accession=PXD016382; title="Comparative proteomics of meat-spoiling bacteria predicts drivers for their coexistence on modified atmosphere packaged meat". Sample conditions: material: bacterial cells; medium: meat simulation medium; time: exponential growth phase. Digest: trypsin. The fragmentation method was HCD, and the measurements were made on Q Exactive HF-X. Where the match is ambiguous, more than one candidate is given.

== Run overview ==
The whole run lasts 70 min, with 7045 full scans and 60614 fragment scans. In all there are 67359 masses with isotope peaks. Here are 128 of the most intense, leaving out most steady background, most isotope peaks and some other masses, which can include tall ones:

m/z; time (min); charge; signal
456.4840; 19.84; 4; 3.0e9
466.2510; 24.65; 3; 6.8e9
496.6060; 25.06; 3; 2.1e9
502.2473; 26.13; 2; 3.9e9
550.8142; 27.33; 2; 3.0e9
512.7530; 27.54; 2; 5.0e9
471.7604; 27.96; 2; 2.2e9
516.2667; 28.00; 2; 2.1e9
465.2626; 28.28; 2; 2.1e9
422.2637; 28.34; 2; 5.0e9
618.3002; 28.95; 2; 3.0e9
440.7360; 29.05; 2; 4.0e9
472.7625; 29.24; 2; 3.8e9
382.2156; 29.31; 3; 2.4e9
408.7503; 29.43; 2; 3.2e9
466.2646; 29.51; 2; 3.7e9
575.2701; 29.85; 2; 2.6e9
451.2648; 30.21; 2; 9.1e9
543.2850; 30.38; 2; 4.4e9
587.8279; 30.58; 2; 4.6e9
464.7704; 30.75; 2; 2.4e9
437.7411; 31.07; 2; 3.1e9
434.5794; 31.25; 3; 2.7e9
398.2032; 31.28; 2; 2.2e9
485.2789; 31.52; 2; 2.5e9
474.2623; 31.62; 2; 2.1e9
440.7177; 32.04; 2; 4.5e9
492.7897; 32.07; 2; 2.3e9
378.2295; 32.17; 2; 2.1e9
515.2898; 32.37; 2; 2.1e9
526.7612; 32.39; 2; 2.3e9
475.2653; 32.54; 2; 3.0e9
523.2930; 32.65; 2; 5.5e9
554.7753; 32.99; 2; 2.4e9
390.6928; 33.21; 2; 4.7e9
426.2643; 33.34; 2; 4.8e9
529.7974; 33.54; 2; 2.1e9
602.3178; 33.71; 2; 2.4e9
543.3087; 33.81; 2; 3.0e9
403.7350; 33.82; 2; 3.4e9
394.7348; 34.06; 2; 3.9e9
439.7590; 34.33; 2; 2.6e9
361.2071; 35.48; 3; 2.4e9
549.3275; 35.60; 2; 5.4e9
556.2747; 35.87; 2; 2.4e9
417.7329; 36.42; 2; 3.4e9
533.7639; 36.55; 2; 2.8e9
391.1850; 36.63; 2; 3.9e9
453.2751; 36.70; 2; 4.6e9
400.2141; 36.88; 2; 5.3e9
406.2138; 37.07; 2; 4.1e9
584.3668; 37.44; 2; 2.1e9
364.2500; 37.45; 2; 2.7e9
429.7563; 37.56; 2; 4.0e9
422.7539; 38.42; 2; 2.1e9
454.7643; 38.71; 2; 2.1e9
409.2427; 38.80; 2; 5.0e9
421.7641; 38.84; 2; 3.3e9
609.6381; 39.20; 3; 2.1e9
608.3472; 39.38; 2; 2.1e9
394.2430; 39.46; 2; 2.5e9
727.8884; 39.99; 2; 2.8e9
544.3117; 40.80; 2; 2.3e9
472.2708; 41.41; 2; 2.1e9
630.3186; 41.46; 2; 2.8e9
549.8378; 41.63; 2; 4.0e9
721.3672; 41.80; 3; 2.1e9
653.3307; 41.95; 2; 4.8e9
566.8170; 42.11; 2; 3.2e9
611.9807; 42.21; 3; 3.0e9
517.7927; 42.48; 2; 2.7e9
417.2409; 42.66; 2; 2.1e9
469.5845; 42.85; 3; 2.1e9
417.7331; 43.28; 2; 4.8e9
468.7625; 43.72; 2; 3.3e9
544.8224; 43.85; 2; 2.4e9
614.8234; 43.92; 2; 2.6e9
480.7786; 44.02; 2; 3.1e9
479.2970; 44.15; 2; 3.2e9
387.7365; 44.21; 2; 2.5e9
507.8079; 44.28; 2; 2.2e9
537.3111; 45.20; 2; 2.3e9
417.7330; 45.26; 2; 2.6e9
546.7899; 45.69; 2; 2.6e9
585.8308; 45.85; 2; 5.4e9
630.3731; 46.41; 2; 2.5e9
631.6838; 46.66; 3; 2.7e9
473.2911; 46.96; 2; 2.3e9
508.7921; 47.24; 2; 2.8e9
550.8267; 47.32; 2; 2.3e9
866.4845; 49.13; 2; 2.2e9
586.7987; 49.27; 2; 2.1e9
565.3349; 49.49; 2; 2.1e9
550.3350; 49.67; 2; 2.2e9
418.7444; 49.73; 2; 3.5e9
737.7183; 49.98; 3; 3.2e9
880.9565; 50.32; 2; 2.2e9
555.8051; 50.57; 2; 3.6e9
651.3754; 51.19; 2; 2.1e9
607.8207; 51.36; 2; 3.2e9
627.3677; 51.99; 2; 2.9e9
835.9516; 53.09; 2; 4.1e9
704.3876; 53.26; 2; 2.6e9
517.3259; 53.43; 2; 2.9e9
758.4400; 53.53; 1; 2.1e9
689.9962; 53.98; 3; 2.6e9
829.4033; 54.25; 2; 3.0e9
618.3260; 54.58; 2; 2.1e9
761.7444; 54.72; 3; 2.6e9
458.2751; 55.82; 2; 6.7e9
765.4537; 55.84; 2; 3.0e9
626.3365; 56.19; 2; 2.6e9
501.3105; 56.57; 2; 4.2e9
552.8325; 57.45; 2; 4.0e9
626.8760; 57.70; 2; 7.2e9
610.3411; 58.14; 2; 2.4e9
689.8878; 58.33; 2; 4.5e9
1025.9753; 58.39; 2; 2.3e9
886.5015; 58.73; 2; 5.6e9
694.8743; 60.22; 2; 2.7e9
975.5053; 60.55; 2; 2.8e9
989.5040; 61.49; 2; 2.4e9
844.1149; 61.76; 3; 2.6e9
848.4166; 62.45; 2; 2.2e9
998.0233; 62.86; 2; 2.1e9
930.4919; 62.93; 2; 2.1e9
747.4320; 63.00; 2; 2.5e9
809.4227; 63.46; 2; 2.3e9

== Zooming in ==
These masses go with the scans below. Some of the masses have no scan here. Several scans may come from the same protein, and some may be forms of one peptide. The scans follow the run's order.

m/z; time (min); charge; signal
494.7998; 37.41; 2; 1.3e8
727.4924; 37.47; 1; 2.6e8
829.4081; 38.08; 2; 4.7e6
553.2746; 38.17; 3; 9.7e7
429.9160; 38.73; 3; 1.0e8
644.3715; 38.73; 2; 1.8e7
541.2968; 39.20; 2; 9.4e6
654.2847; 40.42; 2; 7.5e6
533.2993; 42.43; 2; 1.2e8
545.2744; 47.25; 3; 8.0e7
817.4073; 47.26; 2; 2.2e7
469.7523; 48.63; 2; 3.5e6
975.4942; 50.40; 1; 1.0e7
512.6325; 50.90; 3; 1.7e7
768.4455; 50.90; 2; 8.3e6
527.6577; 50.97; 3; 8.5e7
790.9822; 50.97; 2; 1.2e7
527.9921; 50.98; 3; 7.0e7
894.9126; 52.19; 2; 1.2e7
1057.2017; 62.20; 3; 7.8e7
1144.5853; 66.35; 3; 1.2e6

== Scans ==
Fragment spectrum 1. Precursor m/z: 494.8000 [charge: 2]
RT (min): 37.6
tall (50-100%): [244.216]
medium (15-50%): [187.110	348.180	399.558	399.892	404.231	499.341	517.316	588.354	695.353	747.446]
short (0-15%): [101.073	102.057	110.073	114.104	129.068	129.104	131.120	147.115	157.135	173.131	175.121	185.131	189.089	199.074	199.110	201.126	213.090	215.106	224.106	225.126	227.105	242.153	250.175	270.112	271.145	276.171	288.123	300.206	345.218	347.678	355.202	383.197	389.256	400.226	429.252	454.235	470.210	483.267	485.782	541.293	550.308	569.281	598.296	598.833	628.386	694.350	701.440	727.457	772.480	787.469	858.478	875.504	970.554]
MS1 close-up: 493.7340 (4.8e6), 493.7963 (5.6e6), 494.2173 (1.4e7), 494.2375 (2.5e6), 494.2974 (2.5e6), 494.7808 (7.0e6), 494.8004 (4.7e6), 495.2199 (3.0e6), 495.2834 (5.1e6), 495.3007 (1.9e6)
What each peak is: 175.12 is y1, 276.17 is y2, 389.26 is y3, 747.45 is y7, 875.50 is y8, 242.15 is b2, 858.48 is y8-NH3, 429.25 is y8-H2O²⁺, 225.13 is b2-NH3, 101.07 is imm Q
Match: IQGSTILTR - strong, 90%

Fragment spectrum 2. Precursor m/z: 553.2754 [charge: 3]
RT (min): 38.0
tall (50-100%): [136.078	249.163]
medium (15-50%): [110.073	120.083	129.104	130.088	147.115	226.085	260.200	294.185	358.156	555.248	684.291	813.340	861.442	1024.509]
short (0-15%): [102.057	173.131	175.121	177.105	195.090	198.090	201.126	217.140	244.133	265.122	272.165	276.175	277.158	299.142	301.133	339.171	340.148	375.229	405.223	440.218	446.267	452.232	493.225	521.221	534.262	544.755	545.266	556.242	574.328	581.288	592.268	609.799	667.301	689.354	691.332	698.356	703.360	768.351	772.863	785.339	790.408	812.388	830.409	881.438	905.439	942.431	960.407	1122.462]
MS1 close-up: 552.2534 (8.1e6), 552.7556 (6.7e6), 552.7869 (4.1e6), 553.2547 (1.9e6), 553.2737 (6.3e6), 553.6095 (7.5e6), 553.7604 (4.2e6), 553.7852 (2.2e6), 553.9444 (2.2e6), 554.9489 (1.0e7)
What each peak is: 147.12 is y1, 260.20 is y2, 375.23 is y3, 446.27 is y4, 574.33 is y5, 689.35 is y6, 790.41 is y7, 861.44 is y8, 1024.51 is y9, 581.29 is y10²⁺, 609.80 is y11²⁺, 691.33 is y12²⁺, 772.86 is y13²⁺, 277.16 is b2, 129.10 is y1-H2O, 130.09 is y1-NH3, 249.16 is a2, 195.09 is int. GH, 301.13 is int. HY, 358.16 is int. YGH, 521.22 is int. YYGH, 110.07 is imm H, 136.08 is imm Y
Match: LYYGHYATDQADLK - very strong, 99%

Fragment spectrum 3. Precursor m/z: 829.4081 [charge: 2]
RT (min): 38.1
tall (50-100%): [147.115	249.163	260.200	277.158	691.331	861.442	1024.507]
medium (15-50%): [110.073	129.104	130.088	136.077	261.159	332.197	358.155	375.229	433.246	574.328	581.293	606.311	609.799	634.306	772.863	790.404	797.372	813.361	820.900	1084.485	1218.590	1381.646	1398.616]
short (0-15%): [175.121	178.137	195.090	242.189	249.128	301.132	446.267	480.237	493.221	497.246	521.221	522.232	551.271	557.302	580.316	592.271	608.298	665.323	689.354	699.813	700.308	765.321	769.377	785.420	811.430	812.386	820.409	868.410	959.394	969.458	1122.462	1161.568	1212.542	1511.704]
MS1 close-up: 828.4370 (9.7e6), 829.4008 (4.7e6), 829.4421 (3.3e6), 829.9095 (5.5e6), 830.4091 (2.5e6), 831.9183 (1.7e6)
The same neutral mass as scan 2, at another charge and at about the same time. Recurring here: that scan's y6, y7, y8, y9, y10²⁺, y11²⁺, y12²⁺ and y13²⁺.
What each peak is: 147.12 is y1, 260.20 is y2, 375.23 is y3, 446.27 is y4, 574.33 is y5, 689.35 is y6, 790.40 is y7, 861.44 is y8, 1024.51 is y9, 1161.57 is y10, 581.29 is y10²⁺, 1218.59 is y11, 609.80 is y11²⁺, 1381.65 is y12, 691.33 is y12²⁺, 772.86 is y13²⁺, 277.16 is b2, 497.25 is b4, 634.31 is b5, 797.37 is b6, 868.41 is b7, 969.46 is b8, 1084.49 is b9, 1212.54 is b10, 1398.62 is b12, 699.81 is b12²⁺, 1511.70 is b13, 129.10 is y1-H2O, 130.09 is y1-NH3, 242.19 is y2-H2O, 557.30 is y5-NH3, 249.16 is a2, 606.31 is a5, 769.38 is a6, 820.41 is precursor-H2O²⁺, 820.90 is precursor-NH3²⁺, 195.09 is int. GH, 301.13 is int. HY, 358.16 is int. YGH, 521.22 is int. YYGH, 110.07 is imm H, 136.08 is imm Y
Match: LYYGHYATDQADLK - very strong, 99%

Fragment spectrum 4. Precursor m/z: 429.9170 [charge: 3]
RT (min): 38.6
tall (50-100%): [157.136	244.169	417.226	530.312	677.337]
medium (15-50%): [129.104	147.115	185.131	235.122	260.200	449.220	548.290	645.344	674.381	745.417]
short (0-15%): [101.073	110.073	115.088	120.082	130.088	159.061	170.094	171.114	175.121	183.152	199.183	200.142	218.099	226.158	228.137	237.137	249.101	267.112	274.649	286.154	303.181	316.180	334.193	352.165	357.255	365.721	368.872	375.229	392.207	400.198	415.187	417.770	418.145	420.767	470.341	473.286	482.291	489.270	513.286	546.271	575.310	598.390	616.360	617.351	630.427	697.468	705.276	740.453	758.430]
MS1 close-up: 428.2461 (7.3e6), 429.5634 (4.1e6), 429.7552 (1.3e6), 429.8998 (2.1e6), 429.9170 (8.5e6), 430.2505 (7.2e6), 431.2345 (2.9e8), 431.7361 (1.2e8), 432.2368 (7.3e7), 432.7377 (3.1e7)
What each peak is: 175.12 is y1, 303.18 is y2, 417.23 is y3, 530.31 is y4, 740.45 is y6, 334.19 is b3, 548.29 is b5, 274.65 is b5²⁺, 645.34 is b6, 758.43 is b7, 286.15 is y2-NH3, 400.20 is y3-NH3, 513.29 is y4-NH3, 316.18 is b3-H2O, 617.35 is a6, 352.17 is int. HVD, 449.22 is int. PHVD, 546.27 is int. PHVDP, 101.07 is imm Q, 110.07 is imm H
Match: VPHVDPILNQR - very strong, 99%

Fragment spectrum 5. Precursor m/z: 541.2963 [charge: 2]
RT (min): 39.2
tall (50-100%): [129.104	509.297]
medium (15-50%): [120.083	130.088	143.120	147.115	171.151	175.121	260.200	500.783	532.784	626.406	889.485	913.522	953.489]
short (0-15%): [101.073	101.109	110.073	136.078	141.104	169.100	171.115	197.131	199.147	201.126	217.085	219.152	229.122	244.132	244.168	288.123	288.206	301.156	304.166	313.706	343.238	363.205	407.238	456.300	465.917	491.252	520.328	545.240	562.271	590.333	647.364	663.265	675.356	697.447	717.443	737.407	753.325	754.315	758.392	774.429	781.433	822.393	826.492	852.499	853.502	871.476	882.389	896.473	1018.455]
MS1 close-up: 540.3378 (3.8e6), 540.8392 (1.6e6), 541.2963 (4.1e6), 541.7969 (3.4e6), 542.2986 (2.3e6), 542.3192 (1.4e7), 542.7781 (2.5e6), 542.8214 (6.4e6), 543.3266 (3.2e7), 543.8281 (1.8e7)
What each peak is: 147.12 is y1, 260.20 is y2, 407.24 is y3, 520.33 is y4, 781.43 is y6, 896.47 is y7, 953.49 is y8, 301.16 is b3, 562.27 is b5, 675.36 is b6, 822.39 is b7, 129.10 is y1-H2O, 130.09 is y1-NH3, 343.24 is y3-CH4SO, 717.44 is y6-CH4SO, 889.49 is y8-CH4SO, 169.10 is b2-NH3, 545.24 is b5-NH3, 758.39 is b7-CH4SO, 871.48 is b8-CH4SO, 101.11 is a1, 647.36 is a6, 509.30 is precursor-CH4SO²⁺, 532.78 is precursor-NH3²⁺, 120.08 is imm F
Match: KGDNFIM(ox)LK - very strong, 99%

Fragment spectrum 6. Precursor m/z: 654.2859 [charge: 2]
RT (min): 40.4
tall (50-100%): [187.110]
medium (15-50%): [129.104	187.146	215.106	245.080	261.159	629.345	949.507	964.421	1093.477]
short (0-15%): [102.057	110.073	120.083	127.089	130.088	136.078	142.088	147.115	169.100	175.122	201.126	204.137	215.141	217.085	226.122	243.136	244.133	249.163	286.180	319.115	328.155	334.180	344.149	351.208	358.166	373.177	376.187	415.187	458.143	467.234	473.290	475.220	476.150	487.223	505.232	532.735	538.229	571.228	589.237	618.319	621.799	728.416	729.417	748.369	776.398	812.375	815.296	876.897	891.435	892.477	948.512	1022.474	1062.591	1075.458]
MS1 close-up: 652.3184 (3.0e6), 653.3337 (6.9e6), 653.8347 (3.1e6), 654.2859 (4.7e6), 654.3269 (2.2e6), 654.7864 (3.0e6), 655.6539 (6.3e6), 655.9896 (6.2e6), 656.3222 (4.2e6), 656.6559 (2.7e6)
What each peak is: -
Match: no reliable match

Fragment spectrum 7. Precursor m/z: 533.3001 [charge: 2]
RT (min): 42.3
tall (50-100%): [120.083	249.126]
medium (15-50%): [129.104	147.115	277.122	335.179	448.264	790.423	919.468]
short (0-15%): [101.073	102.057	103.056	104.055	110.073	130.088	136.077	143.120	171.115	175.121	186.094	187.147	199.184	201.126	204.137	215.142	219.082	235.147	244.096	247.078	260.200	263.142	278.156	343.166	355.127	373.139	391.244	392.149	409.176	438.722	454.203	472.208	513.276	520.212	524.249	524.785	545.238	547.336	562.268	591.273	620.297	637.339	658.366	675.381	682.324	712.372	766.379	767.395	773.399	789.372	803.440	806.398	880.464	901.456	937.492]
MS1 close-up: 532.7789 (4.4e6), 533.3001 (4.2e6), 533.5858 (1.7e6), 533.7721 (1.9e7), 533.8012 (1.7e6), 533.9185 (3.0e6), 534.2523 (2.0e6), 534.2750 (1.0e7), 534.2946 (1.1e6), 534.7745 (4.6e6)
Relative to scan 5, this peptide measures about 15.99 Da lighter. Shared peaks include scan 5's b5, y1 and y2. Shifted by that mass: that scan's b7 to 806.40, y3 to 391.24, y7 to 880.46, y8 to 937.49.
What each peak is: 147.12 is y1, 260.20 is y2, 391.24 is y3, 880.46 is y7, 937.49 is y8, 562.27 is b5, 806.40 is b7, 129.10 is y1-H2O, 130.09 is y1-NH3, 545.24 is b5-NH3, 789.37 is b7-NH3, 524.79 is precursor-NH3²⁺, 104.06 is imm M, 120.08 is imm F
Match: KGDNFIMLK - very strong, 99%
Likely co-fragmented peptide: FEDQVIGMK, 2+, precursor 533.77. Ions: 277.12 is b2, 278.16 is y2, 335.18 is y3, 392.15 is b3, 448.26 is y4, 520.21 is b4, 547.34 is y5, 790.42 is y7, 919.47 is y8

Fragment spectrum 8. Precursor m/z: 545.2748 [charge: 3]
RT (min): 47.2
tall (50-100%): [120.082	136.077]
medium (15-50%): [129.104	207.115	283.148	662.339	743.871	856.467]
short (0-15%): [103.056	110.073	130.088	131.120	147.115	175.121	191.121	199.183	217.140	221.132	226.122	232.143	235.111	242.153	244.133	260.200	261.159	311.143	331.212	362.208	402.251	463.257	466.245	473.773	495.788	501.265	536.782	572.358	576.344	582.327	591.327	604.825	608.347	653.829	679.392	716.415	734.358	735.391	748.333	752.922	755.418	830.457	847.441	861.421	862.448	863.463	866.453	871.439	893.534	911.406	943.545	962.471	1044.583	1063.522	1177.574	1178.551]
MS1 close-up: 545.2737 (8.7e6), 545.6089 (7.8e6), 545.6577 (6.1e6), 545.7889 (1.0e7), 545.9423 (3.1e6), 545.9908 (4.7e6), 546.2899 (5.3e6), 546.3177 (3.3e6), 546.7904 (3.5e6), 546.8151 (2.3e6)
What each peak is: 147.12 is y1, 261.16 is y2, 362.21 is y3, 463.26 is y4, 576.34 is y5, 473.77 is y8²⁺, 604.83 is y10²⁺, 662.34 is y11²⁺, 743.87 is y12²⁺, 311.14 is b2, 129.10 is y1-H2O, 130.09 is y1-NH3, 244.13 is y2-NH3, 653.83 is y11-NH3²⁺, 283.15 is a2, 120.08 is imm F, 136.08 is imm Y
Match: FYDFDRVDLTTNK - very strong, 99%
Likely co-fragmented peptide: LQLVHTLNGSGLAVGR, 3+, precursor 545.66. Ions: 175.12 is y1, 232.14 is y2, 242.15 is b2, 331.21 is y3, 402.25 is y4, 572.36 is y6, 716.42 is y8, 830.46 is y9, 943.55 is y10

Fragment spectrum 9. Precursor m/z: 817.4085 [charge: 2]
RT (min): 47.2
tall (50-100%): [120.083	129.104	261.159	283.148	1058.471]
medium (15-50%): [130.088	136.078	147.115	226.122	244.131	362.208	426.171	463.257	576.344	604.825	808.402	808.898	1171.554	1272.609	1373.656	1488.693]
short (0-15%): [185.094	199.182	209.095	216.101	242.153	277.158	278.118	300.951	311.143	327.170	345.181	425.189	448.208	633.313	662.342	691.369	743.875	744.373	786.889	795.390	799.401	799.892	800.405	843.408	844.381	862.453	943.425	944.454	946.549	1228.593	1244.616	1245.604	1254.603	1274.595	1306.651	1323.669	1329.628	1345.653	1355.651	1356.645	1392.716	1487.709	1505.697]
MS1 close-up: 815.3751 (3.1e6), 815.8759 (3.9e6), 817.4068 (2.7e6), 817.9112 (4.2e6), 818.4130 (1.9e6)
The same neutral mass as scan 8, at another charge and at about the same time. Recurring here: that scan's y1, y2, y3, y4, y5, y10²⁺, y11²⁺ and y12²⁺.
What each peak is: 147.12 is y1, 261.16 is y2, 362.21 is y3, 463.26 is y4, 576.34 is y5, 691.37 is y6, 946.55 is y8, 604.83 is y10²⁺, 1323.67 is y11, 662.34 is y11²⁺, 743.88 is y12²⁺, 311.14 is b2, 426.17 is b3, 844.38 is b6, 1058.47 is b8, 1171.55 is b9, 1272.61 is b10, 1373.66 is b11, 1487.71 is b12, 129.10 is y1-H2O, 130.09 is y1-NH3, 244.13 is y2-NH3, 345.18 is y3-NH3, 1306.65 is y11-NH3, 1254.60 is b10-H2O, 1355.65 is b11-H2O, 283.15 is a2, 1244.62 is a10, 1345.65 is a11, 808.40 is precursor-H2O²⁺, 808.90 is precursor-NH3²⁺, 216.10 is int. TN, 120.08 is imm F, 136.08 is imm Y, 744.37 is y12²⁺ iso1, 1356.65 is b11-H2O iso1
Match: FYDFDRVDLTTNK - very strong, 99%

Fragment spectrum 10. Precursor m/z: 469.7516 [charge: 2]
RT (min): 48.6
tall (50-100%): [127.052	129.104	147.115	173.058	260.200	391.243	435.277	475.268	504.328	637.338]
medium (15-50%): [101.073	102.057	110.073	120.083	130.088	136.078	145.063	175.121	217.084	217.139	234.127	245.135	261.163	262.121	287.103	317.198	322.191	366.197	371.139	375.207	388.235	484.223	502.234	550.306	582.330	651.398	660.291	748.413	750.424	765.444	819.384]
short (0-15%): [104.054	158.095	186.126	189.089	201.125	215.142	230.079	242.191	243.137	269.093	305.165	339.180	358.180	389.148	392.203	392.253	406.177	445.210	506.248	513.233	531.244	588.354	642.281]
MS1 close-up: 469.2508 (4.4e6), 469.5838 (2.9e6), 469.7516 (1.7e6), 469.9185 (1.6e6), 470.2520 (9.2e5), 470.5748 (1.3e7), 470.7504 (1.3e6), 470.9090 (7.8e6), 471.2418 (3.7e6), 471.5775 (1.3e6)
What each peak is: 147.12 is y1, 260.20 is y2, 391.24 is y3, 504.33 is y4, 651.40 is y5, 765.44 is y6, 173.06 is b2, 287.10 is b3, 129.10 is y1-H2O, 130.09 is y1-NH3, 242.19 is y2-H2O, 748.41 is y6-NH3, 269.09 is b3-H2O, 660.29 is b6-H2O, 145.06 is a2, 375.21 is int. NFI, 392.20 is int. FIM, 506.25 is int. NFIM, 104.05 is imm M, 120.08 is imm F
Match: GDNFIMLK via the M+1 peak - very strong, 99%

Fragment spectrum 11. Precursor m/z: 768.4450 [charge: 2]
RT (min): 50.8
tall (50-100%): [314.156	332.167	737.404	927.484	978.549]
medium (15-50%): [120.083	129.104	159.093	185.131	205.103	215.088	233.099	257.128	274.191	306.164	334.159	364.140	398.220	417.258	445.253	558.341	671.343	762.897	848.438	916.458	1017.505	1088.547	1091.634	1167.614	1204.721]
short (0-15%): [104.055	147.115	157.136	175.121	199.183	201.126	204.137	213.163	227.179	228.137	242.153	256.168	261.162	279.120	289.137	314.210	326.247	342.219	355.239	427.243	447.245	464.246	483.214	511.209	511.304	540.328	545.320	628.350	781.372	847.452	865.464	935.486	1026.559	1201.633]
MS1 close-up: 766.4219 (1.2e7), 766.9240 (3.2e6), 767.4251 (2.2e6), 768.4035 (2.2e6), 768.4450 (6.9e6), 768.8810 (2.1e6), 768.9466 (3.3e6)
What each peak is: 147.12 is y1, 261.16 is y2, 398.22 is y3, 511.30 is y4, 737.40 is y6, 865.46 is y7, 978.55 is y8, 1091.63 is y9, 1204.72 is y10, 233.10 is b2, 332.17 is b3, 445.25 is b4, 558.34 is b5, 129.10 is y1-H2O, 847.45 is y7-H2O, 848.44 is y7-NH3, 215.09 is b2-H2O, 314.16 is b3-H2O, 427.24 is b4-H2O, 540.33 is b5-H2O, 205.10 is a2, 417.26 is a4, 199.18 is int. LI-CO, 201.13 is int. TV, 213.16 is int. VL, 227.18 is int. LI, 242.15 is int. LQ, 314.21 is int. TVL, 326.25 is int. VLI, 355.24 is int. ILQ, 104.06 is imm M
Match: MTVLILQPELHNK - very strong, 99%
Likely co-fragmented peptide: WFLATGSTPGQDVR, 2+, precursor 767.90. Ions: 175.12 is y1, 274.19 is y2, 334.16 is b2, 447.25 is b3, 916.46 is y9, 1017.51 is y10, 1088.55 is y11, 1201.63 is y12

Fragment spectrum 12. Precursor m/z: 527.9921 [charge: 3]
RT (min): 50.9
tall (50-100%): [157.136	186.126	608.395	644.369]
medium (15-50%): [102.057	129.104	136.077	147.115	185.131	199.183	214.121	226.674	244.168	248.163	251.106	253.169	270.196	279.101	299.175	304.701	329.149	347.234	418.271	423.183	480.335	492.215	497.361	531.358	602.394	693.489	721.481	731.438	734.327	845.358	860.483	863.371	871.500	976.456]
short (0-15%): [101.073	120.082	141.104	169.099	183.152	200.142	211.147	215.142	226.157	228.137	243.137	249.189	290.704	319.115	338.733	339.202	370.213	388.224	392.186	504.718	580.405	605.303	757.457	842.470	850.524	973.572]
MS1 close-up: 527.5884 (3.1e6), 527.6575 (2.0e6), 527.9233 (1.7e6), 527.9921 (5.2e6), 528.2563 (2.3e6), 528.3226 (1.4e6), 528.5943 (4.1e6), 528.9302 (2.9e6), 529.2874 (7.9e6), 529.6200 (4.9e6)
What each peak is: 147.12 is y1, 248.16 is y2, 347.23 is y3, 418.27 is y4, 531.36 is y5, 602.39 is y6, 731.44 is y7, 860.48 is y8, 973.57 is y9, 270.20 is b2, 480.34 is b4, 608.40 is b5, 304.70 is b5²⁺, 721.48 is b6, 850.52 is b7, 129.10 is y1-H2O, 842.47 is y8-H2O, 253.17 is b2-NH3, 693.49 is a6, 101.07 is imm Q, 102.06 is imm E
Match: LRPLQIEEAIAVTK via the M+1 peak - very strong, 99%

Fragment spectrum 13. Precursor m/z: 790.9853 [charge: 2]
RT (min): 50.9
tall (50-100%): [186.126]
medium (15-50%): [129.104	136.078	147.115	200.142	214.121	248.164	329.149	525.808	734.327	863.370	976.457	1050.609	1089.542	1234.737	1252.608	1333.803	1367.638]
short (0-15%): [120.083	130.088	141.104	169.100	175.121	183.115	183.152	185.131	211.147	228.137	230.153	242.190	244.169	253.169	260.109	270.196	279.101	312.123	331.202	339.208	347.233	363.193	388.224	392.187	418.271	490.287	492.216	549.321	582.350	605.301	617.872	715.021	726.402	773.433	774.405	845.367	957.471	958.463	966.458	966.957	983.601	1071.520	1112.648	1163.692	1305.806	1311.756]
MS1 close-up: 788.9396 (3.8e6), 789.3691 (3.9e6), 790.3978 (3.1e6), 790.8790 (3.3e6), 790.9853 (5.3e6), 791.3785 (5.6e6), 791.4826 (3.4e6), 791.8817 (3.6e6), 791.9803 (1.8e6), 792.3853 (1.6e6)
What each peak is: 147.12 is y1, 248.16 is y2, 347.23 is y3, 418.27 is y4, 270.20 is b2, 490.29 is b8²⁺, 1050.61 is b9, 525.81 is b9²⁺, 1163.69 is b10, 582.35 is b10²⁺, 1234.74 is b11, 617.87 is b11²⁺, 1333.80 is b12, 129.10 is y1-H2O, 130.09 is y1-NH3, 230.15 is y2-H2O, 253.17 is b2-NH3, 1305.81 is a12, 339.21 is int. PLQ
Match: LRPLQIEEAIAVTK - very strong, 99%

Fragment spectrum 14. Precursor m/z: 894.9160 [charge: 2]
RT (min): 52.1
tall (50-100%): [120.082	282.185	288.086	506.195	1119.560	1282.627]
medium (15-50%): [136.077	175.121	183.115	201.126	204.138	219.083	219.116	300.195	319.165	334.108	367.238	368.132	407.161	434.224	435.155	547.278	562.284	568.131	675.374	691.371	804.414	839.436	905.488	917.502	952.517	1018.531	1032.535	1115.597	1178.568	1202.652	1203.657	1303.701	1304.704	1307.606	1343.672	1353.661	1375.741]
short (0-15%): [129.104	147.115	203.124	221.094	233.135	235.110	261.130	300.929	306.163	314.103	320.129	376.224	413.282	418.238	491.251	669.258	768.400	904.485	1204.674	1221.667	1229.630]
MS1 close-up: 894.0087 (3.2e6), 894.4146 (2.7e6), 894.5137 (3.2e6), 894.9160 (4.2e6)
What each peak is: -
Match: no confident match

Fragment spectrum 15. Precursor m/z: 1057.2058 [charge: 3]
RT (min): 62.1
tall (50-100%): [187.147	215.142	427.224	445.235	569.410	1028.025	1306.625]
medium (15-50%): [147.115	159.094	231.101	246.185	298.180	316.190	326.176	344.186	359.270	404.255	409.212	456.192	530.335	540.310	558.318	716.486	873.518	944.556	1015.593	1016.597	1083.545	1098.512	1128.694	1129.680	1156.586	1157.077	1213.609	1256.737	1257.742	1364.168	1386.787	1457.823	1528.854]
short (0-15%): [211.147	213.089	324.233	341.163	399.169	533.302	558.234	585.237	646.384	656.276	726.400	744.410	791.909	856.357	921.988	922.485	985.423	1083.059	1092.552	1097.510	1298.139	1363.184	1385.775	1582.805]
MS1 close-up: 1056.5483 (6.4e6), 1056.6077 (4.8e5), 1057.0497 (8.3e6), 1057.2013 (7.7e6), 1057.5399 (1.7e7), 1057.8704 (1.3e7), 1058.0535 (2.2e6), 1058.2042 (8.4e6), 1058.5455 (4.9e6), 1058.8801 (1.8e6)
What each peak is: 147.12 is y1, 246.19 is y2, 359.27 is y3, 569.41 is y5, 716.49 is y6, 1582.81 is y14, 791.91 is y14²⁺, 921.99 is y16²⁺, 1028.03 is y18²⁺, 1156.59 is y20²⁺, 1213.61 is y21²⁺, 1363.18 is y23²⁺, 215.14 is b2, 316.19 is b3, 445.24 is b4, 558.32 is b5, 1083.06 is y19-H2O²⁺, 1083.55 is y19-NH3²⁺, 1298.14 is y22-NH3²⁺, 298.18 is b3-H2O, 427.22 is b4-H2O, 540.31 is b5-H2O, 187.15 is a2, 211.15 is int. PL, 213.09 is int. PD, 231.10 is int. TE, 324.23 is int. PLL, 326.18 is int. PDL, 344.19 is int. LTE, 159.09 is imm W, 922.49 is y16²⁺ iso1
Match: TLTEIWNEQPDLFGGHDENQEFPLLVK - very strong, 99%
Likely co-fragmented peptide: GPWDEAAEQIAAGAVLEGTVK, 2+, precursor 1056.55. Ions: 341.16 is b3, 404.26 is y4, 456.19 is b4, 533.30 is y5, 585.24 is b5, 646.38 is y6, 656.28 is b6, 856.36 is b8, 873.52 is y9, 944.56 is y10, 1015.59 is y11, 1097.51 is b10, 1256.74 is y13, 1385.78 is y14

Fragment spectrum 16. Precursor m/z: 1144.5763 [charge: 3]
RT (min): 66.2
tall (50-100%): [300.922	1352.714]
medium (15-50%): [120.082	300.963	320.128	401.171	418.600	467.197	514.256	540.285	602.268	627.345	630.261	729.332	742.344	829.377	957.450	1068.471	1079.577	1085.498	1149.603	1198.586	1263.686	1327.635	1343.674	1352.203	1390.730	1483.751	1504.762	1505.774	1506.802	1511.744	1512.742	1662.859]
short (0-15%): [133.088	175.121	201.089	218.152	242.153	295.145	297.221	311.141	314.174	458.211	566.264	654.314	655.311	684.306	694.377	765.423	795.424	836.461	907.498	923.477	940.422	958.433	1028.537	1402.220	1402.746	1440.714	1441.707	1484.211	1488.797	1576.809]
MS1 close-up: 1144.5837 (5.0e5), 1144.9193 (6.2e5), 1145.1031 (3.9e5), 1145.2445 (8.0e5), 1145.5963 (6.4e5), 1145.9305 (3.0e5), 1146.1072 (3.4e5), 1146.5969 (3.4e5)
What each peak is: 175.12 is y1, 540.29 is y4, 655.31 is y5, 742.34 is y6, 829.38 is y7, 1085.50 is y9, 1198.59 is y10, 1327.64 is y11, 1440.71 is y12, 1511.74 is y13, 1352.20 is y26²⁺, 320.13 is b3, 467.20 is b4, 630.26 is b5, 729.33 is b6, 1068.47 is y9-NH3, 602.27 is a5, 242.15 is int. ALG, 314.17 is int. ALE, 458.21 is int. FFY, 120.08 is imm F, 1352.71 is y26²⁺ iso1, 1441.71 is y12 iso1, 1512.74 is y13 iso1
Match: GDFFYVPAGTFHALGAGVLALEIQQSSDTTYR - strong, 90%

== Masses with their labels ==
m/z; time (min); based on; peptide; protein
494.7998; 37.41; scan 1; IQGSTILTR; Mannose-6-phosphate isomerase (A0ABP2BBN8)
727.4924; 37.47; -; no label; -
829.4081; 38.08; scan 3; LYYGHYATDQADLK; Mannose-6-phosphate isomerase (A0ABP2BBN8)
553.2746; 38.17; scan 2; LYYGHYATDQADLK; Mannose-6-phosphate isomerase (A0ABP2BBN8)
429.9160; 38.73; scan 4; VPHVDPILNQR; Mannose-6-phosphate isomerase (A0ABP2BBN8)
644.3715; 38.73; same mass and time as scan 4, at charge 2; VPHVDPILNQR; Mannose-6-phosphate isomerase (A0ABP2BBN8)
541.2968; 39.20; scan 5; KGDNFIM(ox)LK; Mannose-6-phosphate isomerase (A0ABP2BBN8)
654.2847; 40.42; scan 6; no label; -
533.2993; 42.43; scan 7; KGDNFIMLK; Mannose-6-phosphate isomerase (A0ABP2BBN8)
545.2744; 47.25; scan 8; FYDFDRVDLTTNK; Mannose-6-phosphate isomerase (A0ABP2BBN8)
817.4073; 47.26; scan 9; FYDFDRVDLTTNK; Mannose-6-phosphate isomerase (A0ABP2BBN8)
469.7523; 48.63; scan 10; GDNFIMLK via the M+1 peak; Mannose-6-phosphate isomerase (A0ABP2BBN8)
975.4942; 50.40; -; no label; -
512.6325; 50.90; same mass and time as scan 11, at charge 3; MTVLILQPELHNK; Mannose-6-phosphate isomerase (A0ABP2BBN8)
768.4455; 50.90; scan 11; MTVLILQPELHNK; Mannose-6-phosphate isomerase (A0ABP2BBN8)
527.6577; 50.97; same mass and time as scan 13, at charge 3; LRPLQIEEAIAVTK; Mannose-6-phosphate isomerase (A0ABP2BBN8)
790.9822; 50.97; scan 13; LRPLQIEEAIAVTK; Mannose-6-phosphate isomerase (A0ABP2BBN8)
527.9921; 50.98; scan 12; LRPLQIEEAIAVTK via the M+1 peak; Mannose-6-phosphate isomerase (A0ABP2BBN8)
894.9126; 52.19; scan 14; no label; -
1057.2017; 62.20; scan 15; TLTEIWNEQPDLFGGHDENQEFPLLVK; Mannose-6-phosphate isomerase (A0ABP2BBN8)
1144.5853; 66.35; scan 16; GDFFYVPAGTFHALGAGVLALEIQQSSDTTYR; Mannose-6-phosphate isomerase (A0ABP2BBN8)

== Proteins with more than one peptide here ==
- Scans 1, 2, 3, 4, 5, 7, 8, 9, 10, 11, 12, 13, 15 and 16: 10 peptides of Mannose-6-phosphate isomerase (C122C_1464, A0ABP2BBN8). These scans cover residues 1-13, 57-83, 123-136, 156-225, 228-236 and 285-293 of its 326 residues.